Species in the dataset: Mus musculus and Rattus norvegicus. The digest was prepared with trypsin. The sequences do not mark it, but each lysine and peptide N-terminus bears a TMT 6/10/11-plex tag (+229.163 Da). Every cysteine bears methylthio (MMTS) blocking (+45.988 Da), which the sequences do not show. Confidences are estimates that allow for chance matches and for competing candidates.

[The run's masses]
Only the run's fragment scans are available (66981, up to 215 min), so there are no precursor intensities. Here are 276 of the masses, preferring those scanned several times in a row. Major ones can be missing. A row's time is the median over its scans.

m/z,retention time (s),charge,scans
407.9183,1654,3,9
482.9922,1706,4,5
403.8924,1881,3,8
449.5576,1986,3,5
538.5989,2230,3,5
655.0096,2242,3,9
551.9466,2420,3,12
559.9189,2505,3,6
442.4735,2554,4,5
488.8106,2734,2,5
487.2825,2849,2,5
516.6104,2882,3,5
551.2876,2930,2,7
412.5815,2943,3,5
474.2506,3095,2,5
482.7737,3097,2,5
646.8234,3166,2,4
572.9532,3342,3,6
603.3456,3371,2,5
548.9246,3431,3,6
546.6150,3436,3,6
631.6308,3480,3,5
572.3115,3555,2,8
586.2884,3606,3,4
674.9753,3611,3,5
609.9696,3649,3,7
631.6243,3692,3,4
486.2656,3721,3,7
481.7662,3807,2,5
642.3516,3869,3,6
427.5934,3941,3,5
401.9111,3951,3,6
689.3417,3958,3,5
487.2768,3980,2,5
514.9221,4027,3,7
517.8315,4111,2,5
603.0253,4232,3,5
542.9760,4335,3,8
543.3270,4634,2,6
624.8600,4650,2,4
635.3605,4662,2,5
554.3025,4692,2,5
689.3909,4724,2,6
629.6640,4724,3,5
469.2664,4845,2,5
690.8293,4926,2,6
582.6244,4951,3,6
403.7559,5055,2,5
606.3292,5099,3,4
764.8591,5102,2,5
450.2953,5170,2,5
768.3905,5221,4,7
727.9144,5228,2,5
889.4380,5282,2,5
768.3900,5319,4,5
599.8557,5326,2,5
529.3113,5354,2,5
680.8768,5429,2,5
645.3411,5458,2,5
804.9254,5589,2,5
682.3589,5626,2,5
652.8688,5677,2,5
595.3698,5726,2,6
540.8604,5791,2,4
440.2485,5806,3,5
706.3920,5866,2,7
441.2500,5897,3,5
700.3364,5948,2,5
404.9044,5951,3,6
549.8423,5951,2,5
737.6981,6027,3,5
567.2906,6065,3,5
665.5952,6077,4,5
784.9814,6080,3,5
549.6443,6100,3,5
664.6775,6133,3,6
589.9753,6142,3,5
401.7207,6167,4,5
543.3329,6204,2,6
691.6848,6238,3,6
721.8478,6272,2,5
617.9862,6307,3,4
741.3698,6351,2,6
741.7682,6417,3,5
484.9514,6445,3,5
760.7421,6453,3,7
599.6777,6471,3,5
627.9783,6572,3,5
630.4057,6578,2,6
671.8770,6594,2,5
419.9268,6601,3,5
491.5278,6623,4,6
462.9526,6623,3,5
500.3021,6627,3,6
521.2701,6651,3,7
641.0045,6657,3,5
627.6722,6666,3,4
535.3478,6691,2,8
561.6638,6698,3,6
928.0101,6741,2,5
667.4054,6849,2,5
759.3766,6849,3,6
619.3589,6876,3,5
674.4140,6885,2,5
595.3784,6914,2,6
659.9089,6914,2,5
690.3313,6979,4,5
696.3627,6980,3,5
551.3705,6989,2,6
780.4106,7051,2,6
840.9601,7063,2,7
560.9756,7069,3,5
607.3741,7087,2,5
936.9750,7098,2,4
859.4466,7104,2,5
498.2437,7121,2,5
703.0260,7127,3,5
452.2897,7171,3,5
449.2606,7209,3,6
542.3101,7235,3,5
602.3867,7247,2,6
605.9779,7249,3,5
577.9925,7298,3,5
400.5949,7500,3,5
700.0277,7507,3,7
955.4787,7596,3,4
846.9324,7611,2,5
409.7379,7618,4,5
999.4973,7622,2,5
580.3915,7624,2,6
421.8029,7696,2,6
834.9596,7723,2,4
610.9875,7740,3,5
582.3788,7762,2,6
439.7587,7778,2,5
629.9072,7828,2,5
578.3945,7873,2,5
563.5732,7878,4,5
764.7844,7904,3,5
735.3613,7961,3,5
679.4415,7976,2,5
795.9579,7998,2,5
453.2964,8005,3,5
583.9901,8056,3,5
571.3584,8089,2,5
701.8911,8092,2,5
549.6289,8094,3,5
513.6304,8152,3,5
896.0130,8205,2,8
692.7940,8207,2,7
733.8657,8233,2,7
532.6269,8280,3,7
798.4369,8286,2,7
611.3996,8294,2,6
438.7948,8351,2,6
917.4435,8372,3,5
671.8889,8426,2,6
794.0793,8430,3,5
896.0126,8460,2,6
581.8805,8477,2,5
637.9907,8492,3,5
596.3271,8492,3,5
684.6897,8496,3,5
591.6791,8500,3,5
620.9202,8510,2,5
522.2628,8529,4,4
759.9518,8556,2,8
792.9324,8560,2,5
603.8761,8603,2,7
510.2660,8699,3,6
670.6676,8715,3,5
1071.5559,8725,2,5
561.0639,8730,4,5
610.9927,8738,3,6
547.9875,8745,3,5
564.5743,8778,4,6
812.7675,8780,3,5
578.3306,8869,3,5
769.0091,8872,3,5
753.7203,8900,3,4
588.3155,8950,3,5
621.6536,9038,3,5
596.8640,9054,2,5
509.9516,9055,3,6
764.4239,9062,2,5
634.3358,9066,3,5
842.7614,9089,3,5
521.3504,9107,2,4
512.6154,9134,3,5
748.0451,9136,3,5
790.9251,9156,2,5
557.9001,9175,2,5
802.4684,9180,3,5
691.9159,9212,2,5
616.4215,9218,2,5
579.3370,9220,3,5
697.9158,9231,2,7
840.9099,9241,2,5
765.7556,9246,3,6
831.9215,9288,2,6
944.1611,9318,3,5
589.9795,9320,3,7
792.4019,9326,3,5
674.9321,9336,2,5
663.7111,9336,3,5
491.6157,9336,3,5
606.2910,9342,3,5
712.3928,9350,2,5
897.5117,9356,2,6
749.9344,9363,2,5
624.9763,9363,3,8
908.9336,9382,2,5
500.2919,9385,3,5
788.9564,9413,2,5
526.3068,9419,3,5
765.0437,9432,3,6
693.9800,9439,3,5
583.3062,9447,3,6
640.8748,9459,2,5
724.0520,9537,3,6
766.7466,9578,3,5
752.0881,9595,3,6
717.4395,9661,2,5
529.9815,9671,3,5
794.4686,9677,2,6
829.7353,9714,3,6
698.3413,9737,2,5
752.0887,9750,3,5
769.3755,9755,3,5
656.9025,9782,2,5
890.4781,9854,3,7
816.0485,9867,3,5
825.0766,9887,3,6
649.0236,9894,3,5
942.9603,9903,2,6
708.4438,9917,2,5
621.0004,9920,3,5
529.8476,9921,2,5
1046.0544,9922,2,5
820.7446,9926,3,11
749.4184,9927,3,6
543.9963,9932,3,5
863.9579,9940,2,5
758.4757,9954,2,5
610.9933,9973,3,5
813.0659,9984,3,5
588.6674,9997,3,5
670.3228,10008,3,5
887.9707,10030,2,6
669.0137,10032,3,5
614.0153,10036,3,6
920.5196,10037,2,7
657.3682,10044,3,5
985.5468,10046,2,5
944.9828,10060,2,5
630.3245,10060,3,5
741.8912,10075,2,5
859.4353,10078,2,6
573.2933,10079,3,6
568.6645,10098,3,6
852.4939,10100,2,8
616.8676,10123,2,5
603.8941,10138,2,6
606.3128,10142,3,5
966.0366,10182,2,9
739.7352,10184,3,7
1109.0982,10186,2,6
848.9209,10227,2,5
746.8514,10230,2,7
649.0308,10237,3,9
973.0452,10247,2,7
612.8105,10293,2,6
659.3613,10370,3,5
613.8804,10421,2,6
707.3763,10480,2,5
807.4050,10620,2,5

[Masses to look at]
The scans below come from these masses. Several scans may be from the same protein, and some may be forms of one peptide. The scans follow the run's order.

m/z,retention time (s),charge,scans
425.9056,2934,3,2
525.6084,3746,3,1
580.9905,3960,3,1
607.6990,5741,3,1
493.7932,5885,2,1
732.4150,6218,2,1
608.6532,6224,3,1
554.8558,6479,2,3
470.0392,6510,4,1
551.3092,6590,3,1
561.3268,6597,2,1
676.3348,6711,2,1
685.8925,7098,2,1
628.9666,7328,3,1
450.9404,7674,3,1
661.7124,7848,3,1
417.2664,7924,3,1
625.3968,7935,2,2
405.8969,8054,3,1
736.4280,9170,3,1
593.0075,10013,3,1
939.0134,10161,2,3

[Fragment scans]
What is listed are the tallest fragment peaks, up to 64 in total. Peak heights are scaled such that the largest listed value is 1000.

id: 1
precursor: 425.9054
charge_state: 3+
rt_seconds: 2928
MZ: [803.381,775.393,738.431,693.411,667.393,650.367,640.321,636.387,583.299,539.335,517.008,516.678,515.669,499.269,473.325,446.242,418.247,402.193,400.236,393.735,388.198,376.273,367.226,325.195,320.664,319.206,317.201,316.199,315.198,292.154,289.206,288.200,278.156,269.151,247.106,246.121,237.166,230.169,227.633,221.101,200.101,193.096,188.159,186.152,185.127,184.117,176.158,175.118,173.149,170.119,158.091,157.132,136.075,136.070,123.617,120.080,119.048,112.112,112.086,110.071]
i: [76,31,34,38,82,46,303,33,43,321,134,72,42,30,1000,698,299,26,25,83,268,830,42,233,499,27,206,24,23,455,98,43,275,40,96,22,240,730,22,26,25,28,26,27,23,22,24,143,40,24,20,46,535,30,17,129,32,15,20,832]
Peptide matches:
#1 SEHGYPK (0.98)
Fragment ions: y1 at 376.273, y2 at 473.325, y2 2+ at 237.166, y3 at 636.387, y4 at 693.411, b1 at 317.201, b2 at 446.242, b3 at 583.299, b3 2+ at 292.154, b4 at 640.321, b4 2+ at 320.664, b5 at 803.381, b5 2+ at 402.193, a1 at 289.206, a2 at 418.247, a5 at 775.393, imm(H) at 110.071, imm(Y) at 136.075, cleaved tag at 230.169

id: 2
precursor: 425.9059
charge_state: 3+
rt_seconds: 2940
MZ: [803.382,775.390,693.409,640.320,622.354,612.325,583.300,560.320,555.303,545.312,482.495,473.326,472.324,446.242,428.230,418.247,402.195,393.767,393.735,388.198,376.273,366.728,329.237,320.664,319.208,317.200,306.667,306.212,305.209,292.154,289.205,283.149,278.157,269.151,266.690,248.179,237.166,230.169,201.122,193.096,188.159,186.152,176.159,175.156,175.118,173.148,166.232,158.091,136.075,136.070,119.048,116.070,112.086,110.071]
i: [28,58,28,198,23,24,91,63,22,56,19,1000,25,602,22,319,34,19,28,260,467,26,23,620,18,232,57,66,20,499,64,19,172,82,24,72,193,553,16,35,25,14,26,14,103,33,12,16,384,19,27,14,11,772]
Same precursor as scan 1 and at about the same time. Shared peaks include that scan's b4, b4 2+, b5, b5 2+, y1, y2, y2 2+ and y4.
Peptide matches:
#1 SEHGYPK (0.99)
Fragment ions: y1 at 376.273, y2 at 473.326, y2 2+ at 237.166, y4 at 693.409, b1 at 317.200, b2 at 446.242, b3 at 583.300, b3 2+ at 292.154, b4 at 640.320, b4 2+ at 320.664, b5 at 803.382, b5 2+ at 402.195, b2-H2O at 428.230, b3-H2O 2+ at 283.149, a1 at 289.205, a2 at 418.247, a3 at 555.303, a4 at 612.325, a5 at 775.390, imm(H) at 110.071, imm(Y) at 136.075, cleaved tag at 230.169

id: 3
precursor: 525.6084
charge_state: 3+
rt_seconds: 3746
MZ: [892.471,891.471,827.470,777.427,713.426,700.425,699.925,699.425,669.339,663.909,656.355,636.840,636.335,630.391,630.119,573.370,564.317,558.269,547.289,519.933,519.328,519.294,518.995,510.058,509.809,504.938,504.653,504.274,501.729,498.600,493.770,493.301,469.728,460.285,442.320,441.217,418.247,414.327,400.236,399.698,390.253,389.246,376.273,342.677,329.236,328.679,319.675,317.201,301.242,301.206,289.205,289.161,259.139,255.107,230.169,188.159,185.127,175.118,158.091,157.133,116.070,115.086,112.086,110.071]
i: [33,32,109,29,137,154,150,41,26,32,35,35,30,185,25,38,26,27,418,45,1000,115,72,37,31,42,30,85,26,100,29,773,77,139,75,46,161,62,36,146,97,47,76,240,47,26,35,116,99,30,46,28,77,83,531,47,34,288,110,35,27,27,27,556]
Peptide matches:
#1 STEHNM(+15.99)GLALTR (0.99)
Fragment ions: y1 at 175.118, y3 at 389.246, y4 at 460.285, y5 at 573.370, y6 at 630.391, y7 at 777.427, y8 at 891.471, b1 at 317.201, b2 at 418.247, b3 at 547.289, b4 2+ at 342.677, b5 2+ at 399.698, b7 2+ at 501.729, b8 2+ at 558.269, y1-NH3 at 158.091, y2-NH3 at 259.139, y7-CH4SO at 713.426, y8-CH4SO at 827.470, b2-H2O at 400.236, a1 at 289.205, a2 at 390.253, a3 at 519.294, p-CH4SO 3+ at 504.274, p-NH3 3+ at 519.933, internal LA-CO at 157.133, internal LA at 185.127, imm(H) at 110.071, imm(R-NH3) at 112.086, cleaved tag at 230.169, y8 13C at 892.471

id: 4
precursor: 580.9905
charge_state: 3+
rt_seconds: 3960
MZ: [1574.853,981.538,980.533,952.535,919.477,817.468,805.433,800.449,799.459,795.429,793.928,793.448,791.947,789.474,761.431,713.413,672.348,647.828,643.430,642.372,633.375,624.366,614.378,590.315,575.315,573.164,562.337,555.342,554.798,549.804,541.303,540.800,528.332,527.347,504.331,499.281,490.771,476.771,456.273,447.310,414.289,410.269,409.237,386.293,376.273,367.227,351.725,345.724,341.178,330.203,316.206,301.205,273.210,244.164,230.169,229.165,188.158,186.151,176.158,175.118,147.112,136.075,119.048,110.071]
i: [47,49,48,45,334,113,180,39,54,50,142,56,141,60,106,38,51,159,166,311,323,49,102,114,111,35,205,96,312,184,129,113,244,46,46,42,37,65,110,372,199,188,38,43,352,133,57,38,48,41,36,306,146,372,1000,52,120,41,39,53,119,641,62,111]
Peptide matches:
#1 RSVSASYQADAK (0.99)
Fragment ions: y1 at 376.273, y2 at 447.310, y3 at 562.337, y4 at 633.375, y5 at 761.431, b4 2+ at 330.203, b6 at 817.468, b6 2+ at 409.237, b7 at 980.533, b7 2+ at 490.771, b8 2+ at 554.798, b9 2+ at 590.315, b10 2+ at 647.828, b2-NH3 at 456.273, b3-NH3 at 555.342, b4-NH3 at 642.372, b5-NH3 at 713.413, b6-H2O at 799.459, b6-NH3 at 800.449, a6 at 789.474, a7 at 952.535, p-NH3 3+ at 575.315, imm(Y) at 136.075, cleaved tag at 230.169, b7 13C at 981.538

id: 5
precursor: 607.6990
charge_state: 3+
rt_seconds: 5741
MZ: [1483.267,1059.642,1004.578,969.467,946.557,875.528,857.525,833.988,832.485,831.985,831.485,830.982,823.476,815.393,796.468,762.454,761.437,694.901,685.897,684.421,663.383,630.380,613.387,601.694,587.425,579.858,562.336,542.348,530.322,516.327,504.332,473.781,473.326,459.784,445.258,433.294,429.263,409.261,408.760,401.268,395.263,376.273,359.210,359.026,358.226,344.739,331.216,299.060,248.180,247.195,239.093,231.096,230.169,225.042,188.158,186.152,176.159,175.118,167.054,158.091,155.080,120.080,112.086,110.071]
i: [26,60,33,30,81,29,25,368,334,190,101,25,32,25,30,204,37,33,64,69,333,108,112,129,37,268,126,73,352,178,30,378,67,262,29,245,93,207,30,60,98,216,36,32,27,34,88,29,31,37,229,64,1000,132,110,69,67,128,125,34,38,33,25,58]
Peptide matches:
#1 KTEEIVTEGK (0.99)
Fragment ions: y1 at 376.273, y2 at 433.294, y3 at 562.336, y4 at 663.383, y5 at 762.454, y6 at 875.528, y7 at 1004.578, b1 at 587.425, b2 2+ at 344.739, b3 2+ at 409.261, b4 at 946.557, b4 2+ at 473.781, b5 at 1059.642, b5 2+ at 530.322, b6 2+ at 579.858, b7 2+ at 630.380, b8 2+ at 694.901, y6-H2O at 857.525, y6-H2O 2+ at 429.263, b8-H2O 2+ at 685.897, p-H2O 3+ at 601.694, cleaved tag at 230.169

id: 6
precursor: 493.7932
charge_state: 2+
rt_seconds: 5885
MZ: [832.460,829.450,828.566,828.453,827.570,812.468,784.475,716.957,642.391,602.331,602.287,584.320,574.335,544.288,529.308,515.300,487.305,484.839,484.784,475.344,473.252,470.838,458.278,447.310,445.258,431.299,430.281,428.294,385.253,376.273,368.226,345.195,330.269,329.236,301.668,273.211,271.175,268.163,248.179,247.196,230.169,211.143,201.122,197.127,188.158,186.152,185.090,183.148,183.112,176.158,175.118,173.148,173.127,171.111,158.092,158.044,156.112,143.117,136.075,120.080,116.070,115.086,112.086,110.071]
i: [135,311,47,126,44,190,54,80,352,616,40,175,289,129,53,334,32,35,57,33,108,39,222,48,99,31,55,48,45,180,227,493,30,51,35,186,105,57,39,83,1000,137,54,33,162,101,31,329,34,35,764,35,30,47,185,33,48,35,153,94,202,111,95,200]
Peptide matches:
#1 DLGSPLR (0.45)
#2 anything else (0.55)
Fragment ions: y1 at 175.118, y3 at 385.253, y5 at 529.308, y6 at 642.391, b1 at 345.195, b2 at 458.278, b3 at 515.300, b4 at 602.331, b6 at 812.468, y1-NH3 at 158.092, y2-NH3 at 271.175, y3-NH3 at 368.226, b4-H2O at 584.320, a2 at 430.281, a3 at 487.305, a4 at 574.335, a6 at 784.475, p-H2O 2+ at 484.784, internal LG-CO at 143.117, internal LG at 171.111, internal PL-CO at 183.148, internal SP at 185.090, internal PL at 211.143, imm(R-NH3) at 112.086, cleaved tag at 230.169

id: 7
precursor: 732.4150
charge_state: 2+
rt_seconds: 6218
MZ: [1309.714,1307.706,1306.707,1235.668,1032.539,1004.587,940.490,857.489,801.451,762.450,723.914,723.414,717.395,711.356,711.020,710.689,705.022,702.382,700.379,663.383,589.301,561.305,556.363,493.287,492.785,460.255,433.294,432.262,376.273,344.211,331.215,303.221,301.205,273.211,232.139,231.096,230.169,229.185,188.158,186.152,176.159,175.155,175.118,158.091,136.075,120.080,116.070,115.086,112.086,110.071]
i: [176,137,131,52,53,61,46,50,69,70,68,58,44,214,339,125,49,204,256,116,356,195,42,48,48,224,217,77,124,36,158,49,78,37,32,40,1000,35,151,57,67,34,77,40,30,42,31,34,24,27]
Compared with scan 5, the neutral mass is about 357.26 Da lighter. Shared peaks include that scan's y1, y2, y4 and y5. Shifted by that mass: that scan's b4 to 589.301 (b3 here), b5 to 702.382 (b4 here).
Peptide matches:
#1 TEEIVTEGK (0.99)
Fragment ions: y1 at 376.273, y2 at 433.294, y4 at 663.383, y5 at 762.450, b1 at 331.215, b2 at 460.255, b3 at 589.301, b4 at 702.382, b5 at 801.451, a1 at 303.221, a2 at 432.262, a3 at 561.305, p-H2O 2+ at 723.414, cleaved tag at 230.169, p-H2O 2+ 13C at 723.914

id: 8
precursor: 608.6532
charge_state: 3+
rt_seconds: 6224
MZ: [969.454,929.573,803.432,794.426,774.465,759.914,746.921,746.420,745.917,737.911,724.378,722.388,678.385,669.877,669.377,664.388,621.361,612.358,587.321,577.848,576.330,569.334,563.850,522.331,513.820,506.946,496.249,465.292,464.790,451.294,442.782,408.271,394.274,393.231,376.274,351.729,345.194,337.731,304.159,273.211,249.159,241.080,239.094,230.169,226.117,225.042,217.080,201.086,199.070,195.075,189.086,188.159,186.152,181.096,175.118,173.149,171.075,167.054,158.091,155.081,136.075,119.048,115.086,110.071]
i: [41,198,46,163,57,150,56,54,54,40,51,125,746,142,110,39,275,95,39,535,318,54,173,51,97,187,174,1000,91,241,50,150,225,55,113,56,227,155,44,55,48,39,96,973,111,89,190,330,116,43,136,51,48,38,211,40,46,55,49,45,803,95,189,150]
Peptide matches:
#1 DKLNPQSNYSEA (0.99)
Fragment ions: b1 at 345.194, b2 2+ at 351.729, b3 2+ at 408.271, b4 at 929.573, b4 2+ at 465.292, b5 2+ at 513.820, b6 2+ at 577.848, b7 2+ at 621.361, b8 2+ at 678.385, b9 2+ at 759.914, b10 2+ at 803.432, y2-H2O at 201.086, b6-NH3 2+ at 569.334, b7-H2O 2+ at 612.358, b8-H2O 2+ at 669.377, b8-NH3 2+ at 669.877, b10-H2O 2+ at 794.426, internal SE-CO at 189.086, internal SE-H2O at 199.070, internal SE at 217.080, internal PQ at 226.117, imm(Y) at 136.075, cleaved tag at 230.169

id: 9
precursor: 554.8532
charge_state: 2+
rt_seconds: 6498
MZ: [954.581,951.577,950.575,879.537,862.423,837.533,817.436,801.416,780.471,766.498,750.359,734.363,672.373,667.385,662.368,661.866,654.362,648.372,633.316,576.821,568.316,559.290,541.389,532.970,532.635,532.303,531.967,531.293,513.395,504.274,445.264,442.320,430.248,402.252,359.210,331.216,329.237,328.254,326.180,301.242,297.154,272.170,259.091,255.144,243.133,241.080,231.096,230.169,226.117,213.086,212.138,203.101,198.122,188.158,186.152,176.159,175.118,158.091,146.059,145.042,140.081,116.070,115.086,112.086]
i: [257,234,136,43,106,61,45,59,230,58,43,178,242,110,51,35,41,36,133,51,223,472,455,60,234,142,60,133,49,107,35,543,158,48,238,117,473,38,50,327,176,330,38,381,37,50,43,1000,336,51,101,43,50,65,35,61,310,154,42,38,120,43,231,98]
Peptide matches:
#1 VLVPQAPR (0.99)
Fragment ions: y1 at 175.118, y2 at 272.170, y5 at 568.316, y6 at 667.385, y7 at 780.471, b1 at 329.237, b2 at 442.320, b3 at 541.389, b5 at 766.498, b6 at 837.533, y1-NH3 at 158.091, y2-NH3 at 255.144, y3-NH3 at 326.180, a1 at 301.242, a3 at 513.395, internal PQA at 297.154, imm(R-NH3) at 112.086, cleaved tag at 230.169
Probable second peptide in the scan: EAELEGATEETVR (3+, m/z 554.95): b2 at 430.248, y4 at 504.274, b3 at 559.290, y5 at 633.316, b4 at 672.373, y6 at 734.363, b5 at 801.416, y8 at 862.423

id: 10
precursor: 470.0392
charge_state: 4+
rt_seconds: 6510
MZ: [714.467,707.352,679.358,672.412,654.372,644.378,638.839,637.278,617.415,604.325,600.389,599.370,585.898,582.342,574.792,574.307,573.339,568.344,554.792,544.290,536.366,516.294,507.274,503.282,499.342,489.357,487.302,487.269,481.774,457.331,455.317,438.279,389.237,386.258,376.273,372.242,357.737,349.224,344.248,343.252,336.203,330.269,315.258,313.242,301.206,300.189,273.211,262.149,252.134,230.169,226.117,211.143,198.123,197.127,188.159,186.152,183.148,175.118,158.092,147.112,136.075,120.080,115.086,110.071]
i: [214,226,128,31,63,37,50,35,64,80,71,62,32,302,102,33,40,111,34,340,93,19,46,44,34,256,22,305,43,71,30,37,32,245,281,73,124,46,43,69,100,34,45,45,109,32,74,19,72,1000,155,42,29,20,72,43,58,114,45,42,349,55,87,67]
Peptide matches:
#1 AADGYVKPQIK (0.99)
Fragment ions: y1 at 376.273, y2 at 489.357, y3 at 617.415, y4 at 714.467, y4 2+ at 357.737, y5 2+ at 536.366, y6 2+ at 585.898, b1 at 301.206, b2 at 372.242, b3 at 487.269, b4 at 544.290, b5 at 707.352, b7 2+ at 582.342, y3-NH3 at 600.389, y4-NH3 2+ at 349.224, b7-H2O 2+ at 573.339, a1 at 273.211, a2 at 344.248, a4 at 516.294, a5 at 679.358, internal PQ-CO at 198.123, internal PQ at 226.117, internal KP at 455.317, internal VK at 457.331, imm(Y) at 136.075, cleaved tag at 230.169

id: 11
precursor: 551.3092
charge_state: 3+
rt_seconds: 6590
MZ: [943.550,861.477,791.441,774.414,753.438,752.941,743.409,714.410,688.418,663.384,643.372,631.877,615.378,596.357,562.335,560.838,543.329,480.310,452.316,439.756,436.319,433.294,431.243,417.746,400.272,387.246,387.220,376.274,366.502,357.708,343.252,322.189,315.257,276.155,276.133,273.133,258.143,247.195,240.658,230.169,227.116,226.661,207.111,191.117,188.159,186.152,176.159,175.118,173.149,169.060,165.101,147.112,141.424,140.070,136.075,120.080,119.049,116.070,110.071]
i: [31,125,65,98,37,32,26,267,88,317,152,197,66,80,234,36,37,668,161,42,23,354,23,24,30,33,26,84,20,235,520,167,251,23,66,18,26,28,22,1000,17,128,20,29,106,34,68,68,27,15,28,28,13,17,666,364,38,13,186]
Peptide matches:
#1 LHYAFQTEGK (0.99)
Fragment ions: y1 at 376.274, y2 at 433.294, y3 at 562.335, y4 at 663.384, y5 at 791.441, b1 at 343.252, b2 at 480.310, b2 2+ at 240.658, b3 at 643.372, b3 2+ at 322.189, b4 at 714.410, b4 2+ at 357.708, b5 at 861.477, b5 2+ at 431.243, y5-NH3 at 774.414, y5-H2O 2+ at 387.220, a1 at 315.257, a2 at 452.316, a3 at 615.378, internal FQ at 276.133, imm(H) at 110.071, imm(F) at 120.080, imm(Y) at 136.075, cleaved tag at 230.169

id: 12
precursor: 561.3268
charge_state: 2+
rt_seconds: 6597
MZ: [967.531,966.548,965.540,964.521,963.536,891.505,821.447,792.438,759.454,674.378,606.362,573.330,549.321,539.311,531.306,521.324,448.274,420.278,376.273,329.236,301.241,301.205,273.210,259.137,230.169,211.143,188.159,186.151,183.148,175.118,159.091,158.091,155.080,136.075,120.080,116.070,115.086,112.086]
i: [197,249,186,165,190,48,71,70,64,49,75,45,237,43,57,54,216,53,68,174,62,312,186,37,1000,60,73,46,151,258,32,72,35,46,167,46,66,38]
Peptide matches:
#1 AFTPLSTR (0.99)
Fragment ions: y1 at 175.118, y5 at 573.330, y6 at 674.378, y7 at 821.447, b1 at 301.205, b2 at 448.274, b3 at 549.321, b5 at 759.454, y1-NH3 at 158.091, y2-NH3 at 259.137, b3-H2O at 531.306, a1 at 273.210, a2 at 420.278, a3 at 521.324, imm(R-NH3) at 112.086, imm(F) at 120.080, cleaved tag at 230.169

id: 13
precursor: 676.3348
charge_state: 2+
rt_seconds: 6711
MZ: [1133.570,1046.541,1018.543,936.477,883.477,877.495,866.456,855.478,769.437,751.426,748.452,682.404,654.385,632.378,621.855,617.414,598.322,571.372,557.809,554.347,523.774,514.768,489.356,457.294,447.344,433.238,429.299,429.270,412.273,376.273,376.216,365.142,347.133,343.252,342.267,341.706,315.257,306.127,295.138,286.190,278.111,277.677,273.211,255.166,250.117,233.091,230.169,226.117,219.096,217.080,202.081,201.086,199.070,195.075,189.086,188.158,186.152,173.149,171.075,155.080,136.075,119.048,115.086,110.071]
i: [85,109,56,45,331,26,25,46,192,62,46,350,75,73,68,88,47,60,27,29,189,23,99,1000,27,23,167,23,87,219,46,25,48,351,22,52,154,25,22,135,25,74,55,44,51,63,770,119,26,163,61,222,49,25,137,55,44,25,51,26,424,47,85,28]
Peptide matches:
#1 LNPQSNYSEA (0.99)
Fragment ions: y2 at 219.096, y3 at 306.127, b1 at 343.252, b2 at 457.294, b3 at 554.347, b4 at 682.404, b5 at 769.437, b6 at 883.477, b7 at 1046.541, b8 at 1133.570, y2-H2O at 201.086, b5-H2O at 751.426, b6-NH3 at 866.456, a1 at 315.257, a2 at 429.299, a6 at 855.478, a7 at 1018.543, internal SE-CO at 189.086, internal SE-H2O at 199.070, internal SN at 202.081, internal SE at 217.080, internal PQ at 226.117, internal NY-CO at 250.117, internal NY at 278.111, internal SNY-H2O at 347.133, internal SNY at 365.142, imm(Y) at 136.075, cleaved tag at 230.169

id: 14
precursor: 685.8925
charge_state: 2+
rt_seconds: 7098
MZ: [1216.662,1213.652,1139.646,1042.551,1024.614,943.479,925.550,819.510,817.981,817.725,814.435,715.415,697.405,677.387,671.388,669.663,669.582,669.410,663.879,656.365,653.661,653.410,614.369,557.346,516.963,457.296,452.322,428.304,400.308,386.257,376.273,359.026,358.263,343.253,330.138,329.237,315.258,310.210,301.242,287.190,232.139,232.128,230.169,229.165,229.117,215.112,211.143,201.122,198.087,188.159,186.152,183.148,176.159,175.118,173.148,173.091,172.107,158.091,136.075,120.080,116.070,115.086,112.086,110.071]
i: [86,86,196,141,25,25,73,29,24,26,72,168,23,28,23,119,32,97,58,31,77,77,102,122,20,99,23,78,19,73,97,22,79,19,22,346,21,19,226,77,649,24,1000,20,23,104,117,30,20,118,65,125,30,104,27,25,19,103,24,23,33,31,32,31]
Peptide matches:
#1 VVEGTPLVDGR (0.99)
Fragment ions: y1 at 175.118, y2 at 232.139, y6 at 656.365, y8 at 814.435, y9 at 943.479, y10 at 1042.551, b1 at 329.237, b2 at 428.304, b3 at 557.346, b4 at 614.369, b5 at 715.415, b7 at 925.550, b8 at 1024.614, b9 at 1139.646, y1-NH3 at 158.091, y2-NH3 at 215.112, y3-NH3 at 330.138, b5-H2O at 697.405, a1 at 301.242, a2 at 400.308, internal PL-CO at 183.148, internal VE-CO at 201.122, internal PL at 211.143, internal VE at 229.117, internal PLV at 310.210, imm(R-NH3) at 112.086, cleaved tag at 230.169

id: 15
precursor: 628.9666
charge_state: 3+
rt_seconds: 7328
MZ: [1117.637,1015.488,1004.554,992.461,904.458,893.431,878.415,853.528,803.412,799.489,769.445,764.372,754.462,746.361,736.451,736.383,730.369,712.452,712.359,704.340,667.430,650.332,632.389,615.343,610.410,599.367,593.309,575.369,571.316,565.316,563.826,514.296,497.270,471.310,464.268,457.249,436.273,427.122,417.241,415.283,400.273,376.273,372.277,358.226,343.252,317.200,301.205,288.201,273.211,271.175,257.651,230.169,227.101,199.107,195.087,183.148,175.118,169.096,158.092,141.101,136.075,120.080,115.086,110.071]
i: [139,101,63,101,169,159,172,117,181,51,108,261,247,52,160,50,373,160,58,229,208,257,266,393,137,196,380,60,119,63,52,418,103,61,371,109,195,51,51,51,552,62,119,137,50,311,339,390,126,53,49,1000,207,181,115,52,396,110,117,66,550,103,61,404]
Peptide matches:
#1 SFEGNNNYDTPELR (0.99)
Fragment ions: y1 at 175.118, y2 at 288.201, y3 at 417.241, y4 at 514.296, y4 2+ at 257.651, y5 at 615.343, y6 at 730.369, y7 at 893.431, b1 at 317.200, b2 at 464.268, b3 at 593.309, b4 at 650.332, b5 at 764.372, b6 at 878.415, b7 at 992.461, y1-NH3 at 158.092, y2-NH3 at 271.175, y4-NH3 at 497.270, y6-H2O at 712.359, b5-H2O at 746.361, a2 at 436.273, a3 at 565.316, a5 at 736.383, internal TP at 199.107, internal PE at 227.101, imm(F) at 120.080, imm(Y) at 136.075, cleaved tag at 230.169

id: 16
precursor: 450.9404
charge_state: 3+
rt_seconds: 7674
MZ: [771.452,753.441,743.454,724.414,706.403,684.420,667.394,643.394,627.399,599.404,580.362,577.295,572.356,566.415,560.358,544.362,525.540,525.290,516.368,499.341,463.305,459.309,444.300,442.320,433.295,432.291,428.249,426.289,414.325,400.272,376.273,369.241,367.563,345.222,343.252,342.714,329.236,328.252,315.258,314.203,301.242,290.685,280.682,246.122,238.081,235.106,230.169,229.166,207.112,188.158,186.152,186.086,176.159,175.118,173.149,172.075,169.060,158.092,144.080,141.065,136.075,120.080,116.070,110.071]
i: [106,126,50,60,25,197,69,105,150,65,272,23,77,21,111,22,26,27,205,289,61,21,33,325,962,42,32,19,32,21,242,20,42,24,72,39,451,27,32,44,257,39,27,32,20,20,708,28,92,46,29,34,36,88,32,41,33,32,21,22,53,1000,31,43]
Peptide matches:
#1 VLGQGSFGK (0.99)
Fragment ions: y1 at 376.273, y2 at 433.295, y3 at 580.362, y3 2+ at 290.685, y4 at 667.394, y5 at 724.414, b1 at 329.236, b2 at 442.320, b3 at 499.341, b4 at 627.399, b5 at 684.420, b6 at 771.452, y5-H2O at 706.403, b6-H2O at 753.441, a1 at 301.242, a2 at 414.325, a4 at 599.404, a6 at 743.454, internal GQ-CO at 158.092, internal GQ at 186.086, internal SF-CO at 207.112, internal SF at 235.106, imm(F) at 120.080, cleaved tag at 230.169

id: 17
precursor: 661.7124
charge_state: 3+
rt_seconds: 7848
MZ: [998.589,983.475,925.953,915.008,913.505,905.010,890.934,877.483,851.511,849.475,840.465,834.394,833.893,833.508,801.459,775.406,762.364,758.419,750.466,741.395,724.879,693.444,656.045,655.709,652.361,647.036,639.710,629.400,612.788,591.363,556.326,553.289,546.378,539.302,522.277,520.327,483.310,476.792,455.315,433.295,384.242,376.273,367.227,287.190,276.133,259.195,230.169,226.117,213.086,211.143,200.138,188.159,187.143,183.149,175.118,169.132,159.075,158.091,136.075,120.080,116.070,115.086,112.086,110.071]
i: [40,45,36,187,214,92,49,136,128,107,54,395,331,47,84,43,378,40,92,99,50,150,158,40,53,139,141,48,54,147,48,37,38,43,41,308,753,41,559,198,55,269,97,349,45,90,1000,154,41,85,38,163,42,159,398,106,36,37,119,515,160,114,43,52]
Peptide matches:
#1 GPVPLGTFQVTTPQRR (0.99)
Fragment ions: y1 at 175.118, y4 at 556.326, y6 at 758.419, b1 at 287.190, b2 at 384.242, b3 at 483.310, b5 at 693.444, b6 at 750.466, b7 at 851.511, b8 at 998.589, b15 2+ at 905.010, y1-NH3 at 158.091, y4-NH3 at 539.302, y6-NH3 at 741.395, y7-NH3 at 840.465, b7-H2O at 833.508, a1 at 259.195, a3 at 455.315, p-H2O 3+ at 655.709, imm(R-NH3) at 112.086, imm(F) at 120.080, cleaved tag at 230.169

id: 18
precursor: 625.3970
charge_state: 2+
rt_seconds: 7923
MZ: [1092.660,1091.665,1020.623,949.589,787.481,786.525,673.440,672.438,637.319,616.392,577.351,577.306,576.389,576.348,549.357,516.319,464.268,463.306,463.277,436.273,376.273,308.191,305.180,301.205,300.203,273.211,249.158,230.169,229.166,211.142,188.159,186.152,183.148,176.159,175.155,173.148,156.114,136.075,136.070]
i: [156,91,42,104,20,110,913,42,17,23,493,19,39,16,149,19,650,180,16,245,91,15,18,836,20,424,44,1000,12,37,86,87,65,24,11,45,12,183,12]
Peptide matches:
#1 AYIPISK (0.99)
Fragment ions: y1 at 376.273, y2 at 463.306, y3 at 576.389, y4 at 673.440, y5 at 786.525, y6 at 949.589, b1 at 301.205, b2 at 464.268, b3 at 577.351, b5 at 787.481, a1 at 273.211, a2 at 436.273, a3 at 549.357, p-H2O 2+ at 616.392, internal IP-CO at 183.148, internal IP at 211.142, imm(Y) at 136.075, cleaved tag at 230.169

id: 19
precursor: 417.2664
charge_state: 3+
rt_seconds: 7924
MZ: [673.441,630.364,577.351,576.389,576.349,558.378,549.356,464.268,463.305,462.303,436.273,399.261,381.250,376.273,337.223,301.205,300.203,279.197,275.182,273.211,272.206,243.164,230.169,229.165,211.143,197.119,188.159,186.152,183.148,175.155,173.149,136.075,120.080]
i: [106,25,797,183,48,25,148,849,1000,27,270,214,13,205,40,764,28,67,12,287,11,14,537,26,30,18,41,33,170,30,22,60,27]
The same neutral mass as scan 18, at another charge and at about the same time. The peaks in common include scan 18's b1, b2, b3, y1, y2, y3 and y4.
Peptide matches:
#1 AYIPISK (0.99)
Fragment ions: y1 at 376.273, y2 at 463.305, y3 at 576.389, y4 at 673.441, y4 2+ at 337.223, b1 at 301.205, b2 at 464.268, b3 at 577.351, y3-H2O at 558.378, a1 at 273.211, a2 at 436.273, a3 at 549.356, internal IP-CO at 183.148, internal IP at 211.143, imm(Y) at 136.075, cleaved tag at 230.169

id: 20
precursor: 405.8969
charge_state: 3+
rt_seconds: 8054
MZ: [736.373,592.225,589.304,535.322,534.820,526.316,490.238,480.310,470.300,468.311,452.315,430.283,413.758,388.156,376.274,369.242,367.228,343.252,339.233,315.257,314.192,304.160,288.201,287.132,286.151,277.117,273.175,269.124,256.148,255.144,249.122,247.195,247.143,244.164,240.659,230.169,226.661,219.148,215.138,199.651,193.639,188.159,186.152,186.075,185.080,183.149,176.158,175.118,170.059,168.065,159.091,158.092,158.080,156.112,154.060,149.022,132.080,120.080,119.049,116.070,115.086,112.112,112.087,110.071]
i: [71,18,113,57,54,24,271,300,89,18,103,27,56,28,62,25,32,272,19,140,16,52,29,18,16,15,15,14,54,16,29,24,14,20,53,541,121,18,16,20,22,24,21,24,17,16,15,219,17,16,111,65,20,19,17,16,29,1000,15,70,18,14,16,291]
Peptide matches:
#1 LHFVWER (0.99)
Fragment ions: y1 at 175.118, y2 at 304.160, y3 at 490.238, y4 at 589.304, y5 at 736.373, b1 at 343.252, b2 at 480.310, b2 2+ at 240.659, b3 2+ at 314.192, y1-NH3 at 158.092, y2-H2O at 286.151, y2-NH3 at 287.132, a1 at 315.257, a2 at 452.315, internal FV-CO at 219.148, internal FV at 247.143, imm(H) at 110.071, imm(R-NH3) at 112.087, imm(F) at 120.080, imm(W) at 159.091, cleaved tag at 230.169

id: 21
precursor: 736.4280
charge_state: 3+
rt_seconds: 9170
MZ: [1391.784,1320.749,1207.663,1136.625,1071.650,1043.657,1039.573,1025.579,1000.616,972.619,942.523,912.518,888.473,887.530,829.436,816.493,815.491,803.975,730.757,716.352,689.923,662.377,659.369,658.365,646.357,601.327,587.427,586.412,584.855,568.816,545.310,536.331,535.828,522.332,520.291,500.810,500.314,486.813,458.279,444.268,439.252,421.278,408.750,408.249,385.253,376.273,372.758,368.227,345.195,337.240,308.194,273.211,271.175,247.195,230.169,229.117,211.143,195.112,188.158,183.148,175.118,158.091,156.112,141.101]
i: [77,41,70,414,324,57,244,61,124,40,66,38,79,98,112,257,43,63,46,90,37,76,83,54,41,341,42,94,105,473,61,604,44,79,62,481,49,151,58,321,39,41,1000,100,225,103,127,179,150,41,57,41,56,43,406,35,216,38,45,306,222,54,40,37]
Peptide matches:
#1 KNDALAPPLLDSEPLR (0.99)
Fragment ions: y1 at 175.118, y3 at 385.253, y5 at 601.327, y6 at 716.352, y7 at 829.436, y8 at 942.523, y9 at 1039.573, y9 2+ at 520.291, y10 at 1136.625, y10 2+ at 568.816, y11 at 1207.663, y12 at 1320.749, y13 at 1391.784, b1 at 587.427, b3 at 816.493, b3 2+ at 408.750, b4 at 887.530, b4 2+ at 444.268, b5 at 1000.616, b5 2+ at 500.810, b6 at 1071.650, b6 2+ at 536.331, b7 2+ at 584.855, b9 2+ at 689.923, b11 2+ at 803.975, y1-NH3 at 158.091, y2-NH3 at 271.175, y3-NH3 at 368.227, a5 at 972.619, a6 at 1043.657, p-NH3 3+ at 730.757, internal PL-CO at 183.148, internal PP at 195.112, internal PL at 211.143, internal LD at 229.117, internal PPL at 308.194, internal PPLL at 421.278, internal PLLD at 439.252, cleaved tag at 230.169

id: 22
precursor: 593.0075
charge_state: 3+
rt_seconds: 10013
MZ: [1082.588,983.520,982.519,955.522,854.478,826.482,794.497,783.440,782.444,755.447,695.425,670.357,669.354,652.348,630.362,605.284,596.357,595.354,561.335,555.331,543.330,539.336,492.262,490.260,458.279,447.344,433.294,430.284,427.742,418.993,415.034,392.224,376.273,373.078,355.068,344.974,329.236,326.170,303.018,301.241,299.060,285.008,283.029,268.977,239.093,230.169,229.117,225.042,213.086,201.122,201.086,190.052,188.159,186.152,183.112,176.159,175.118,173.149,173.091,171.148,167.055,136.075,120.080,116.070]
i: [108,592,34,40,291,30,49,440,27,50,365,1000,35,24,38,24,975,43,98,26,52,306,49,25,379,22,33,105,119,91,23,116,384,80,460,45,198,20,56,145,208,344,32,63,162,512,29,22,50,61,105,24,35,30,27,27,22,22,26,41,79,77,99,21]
Peptide matches:
#1 VEPDLAEVVGYK (0.99)
Fragment ions: y1 at 376.273, y2 at 539.336, y3 at 596.357, y4 at 695.425, y5 at 794.497, b1 at 329.236, b2 at 458.279, b3 at 555.331, b4 at 670.357, b5 at 783.440, b6 at 854.478, b7 at 983.520, b8 at 1082.588, b4-H2O at 652.348, a1 at 301.241, a2 at 430.284, a5 at 755.447, a6 at 826.482, a7 at 955.522, internal AE-CO at 173.091, internal AE at 201.086, internal DL-CO at 201.122, internal PD at 213.086, internal DL at 229.117, internal PDL at 326.170, imm(Y) at 136.075, cleaved tag at 230.169

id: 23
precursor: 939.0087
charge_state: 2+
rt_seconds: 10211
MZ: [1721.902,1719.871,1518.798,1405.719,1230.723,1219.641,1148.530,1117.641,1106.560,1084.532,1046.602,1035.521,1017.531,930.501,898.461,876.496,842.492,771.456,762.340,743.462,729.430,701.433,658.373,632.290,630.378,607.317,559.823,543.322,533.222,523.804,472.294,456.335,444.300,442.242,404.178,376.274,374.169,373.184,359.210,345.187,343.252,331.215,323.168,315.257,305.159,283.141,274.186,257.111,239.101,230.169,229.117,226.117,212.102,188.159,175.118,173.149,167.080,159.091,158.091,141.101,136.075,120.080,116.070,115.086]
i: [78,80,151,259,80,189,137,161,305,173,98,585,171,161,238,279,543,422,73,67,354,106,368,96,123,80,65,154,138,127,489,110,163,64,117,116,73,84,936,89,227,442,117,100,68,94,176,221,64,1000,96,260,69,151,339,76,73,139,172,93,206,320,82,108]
Peptide matches:
#1 EIWLAPPQFYEVR (0.99)
Fragment ions: y1 at 175.118, y2 at 274.186, y8 at 1035.521, y9 at 1106.560, y10 at 1219.641, y11 at 1405.719, y12 at 1518.798, b1 at 359.210, b2 at 472.294, b3 at 658.373, b4 at 771.456, b5 at 842.492, y1-NH3 at 158.091, a1 at 331.215, a2 at 444.300, a3 at 630.378, a4 at 743.462, p-NH3 2+ at 930.501, internal PQ at 226.117, internal EV at 229.117, internal PPQ at 323.168, internal PQF at 373.184, internal PPQFYE at 762.340, imm(F) at 120.080, imm(Y) at 136.075, imm(W) at 159.091, cleaved tag at 230.169
Probable second peptide in the scan: LISGEFIGALAM(+15.99)SEPNAGSDVVSM(+15.99)R (3+, m/z 938.14): b2 at 456.335, y5 at 607.317, b5 at 729.430, b6 at 876.496, b8 at 1046.602, b9 at 1117.641, y11 at 1148.530, b10 at 1230.723

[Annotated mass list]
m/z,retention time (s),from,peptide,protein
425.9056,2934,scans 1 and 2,SEHGYPK,Nudt19
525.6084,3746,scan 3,STEHNM(+15.99)GLALTR,Mgat2
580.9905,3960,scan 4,RSVSASYQADAK,Lbr
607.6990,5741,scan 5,KTEEIVTEGK,Nudt19
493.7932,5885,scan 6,DLGSPLR (only a guess),"Gpnmb, if the peptide is right"
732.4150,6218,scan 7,TEEIVTEGK,Nudt19
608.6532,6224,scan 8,DKLNPQSNYSEA,Nrp1
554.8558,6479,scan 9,VLVPQAPR,Mgat2
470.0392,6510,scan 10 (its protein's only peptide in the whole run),AADGYVKPQIK,Stat5b (rests on one peptide)
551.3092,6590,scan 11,LHYAFQTEGK,Rps6ka1 (or a close relative)
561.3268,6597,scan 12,AFTPLSTR,Nrp1
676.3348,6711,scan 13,LNPQSNYSEA,Nrp1
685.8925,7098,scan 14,VVEGTPLVDGR,Lbr
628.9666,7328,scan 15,SFEGNNNYDTPELR,Nrp1
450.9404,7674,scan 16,VLGQGSFGK,Rps6ka1 (or a close relative)
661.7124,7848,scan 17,GPVPLGTFQVTTPQRR,Lbr
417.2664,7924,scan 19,AYIPISK,Gpnmb
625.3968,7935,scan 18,AYIPISK,Gpnmb
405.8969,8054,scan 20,LHFVWER,Mgat2
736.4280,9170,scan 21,KNDALAPPLLDSEPLR,Mgat2
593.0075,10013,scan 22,VEPDLAEVVGYK,Nudt19
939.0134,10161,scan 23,EIWLAPPQFYEVR,Nudt19

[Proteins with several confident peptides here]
- Scans 1, 2, 5, 7, 22 and 23: 5 peptides of Acyl-coenzyme A diphosphatase NUDT19 (Nudt19, Q6AYD9, Rattus norvegicus). These scans cover residues 206-217, 232-244, 307-316 and 339-345 of its 357 residues.
- Scans 3, 9, 20 and 21: 4 peptides of Alpha-1,6-mannosyl-glycoprotein 2-beta-N-acetylglucosaminyltransferase (Mgat2, Q09326, Rattus norvegicus). These scans cover residues 33-48, 233-239, 309-320 and 359-366 of its 442 residues.
- Scans 4, 14 and 17: 3 peptides of Delta(14)-sterol reductase LBR (Lbr, O08984, Rattus norvegicus). These scans cover residues 98-109, 195-210 and 285-295 of its 620 residues.
- Scans 8, 12, 13 and 15: 4 peptides of Neuropilin-1 (Nrp1, Q9QWJ9, Rattus norvegicus). These scans cover residues 539-560 and 911-922 of its 922 residues.
- Scans 11 and 16: 2 peptides of Ribosomal protein S6 kinase alpha-1 (Rps6ka1, Q63531, Rattus norvegicus). These scans cover residues 67-75 and 127-136 of its 735 residues. Each could also come from a close relative.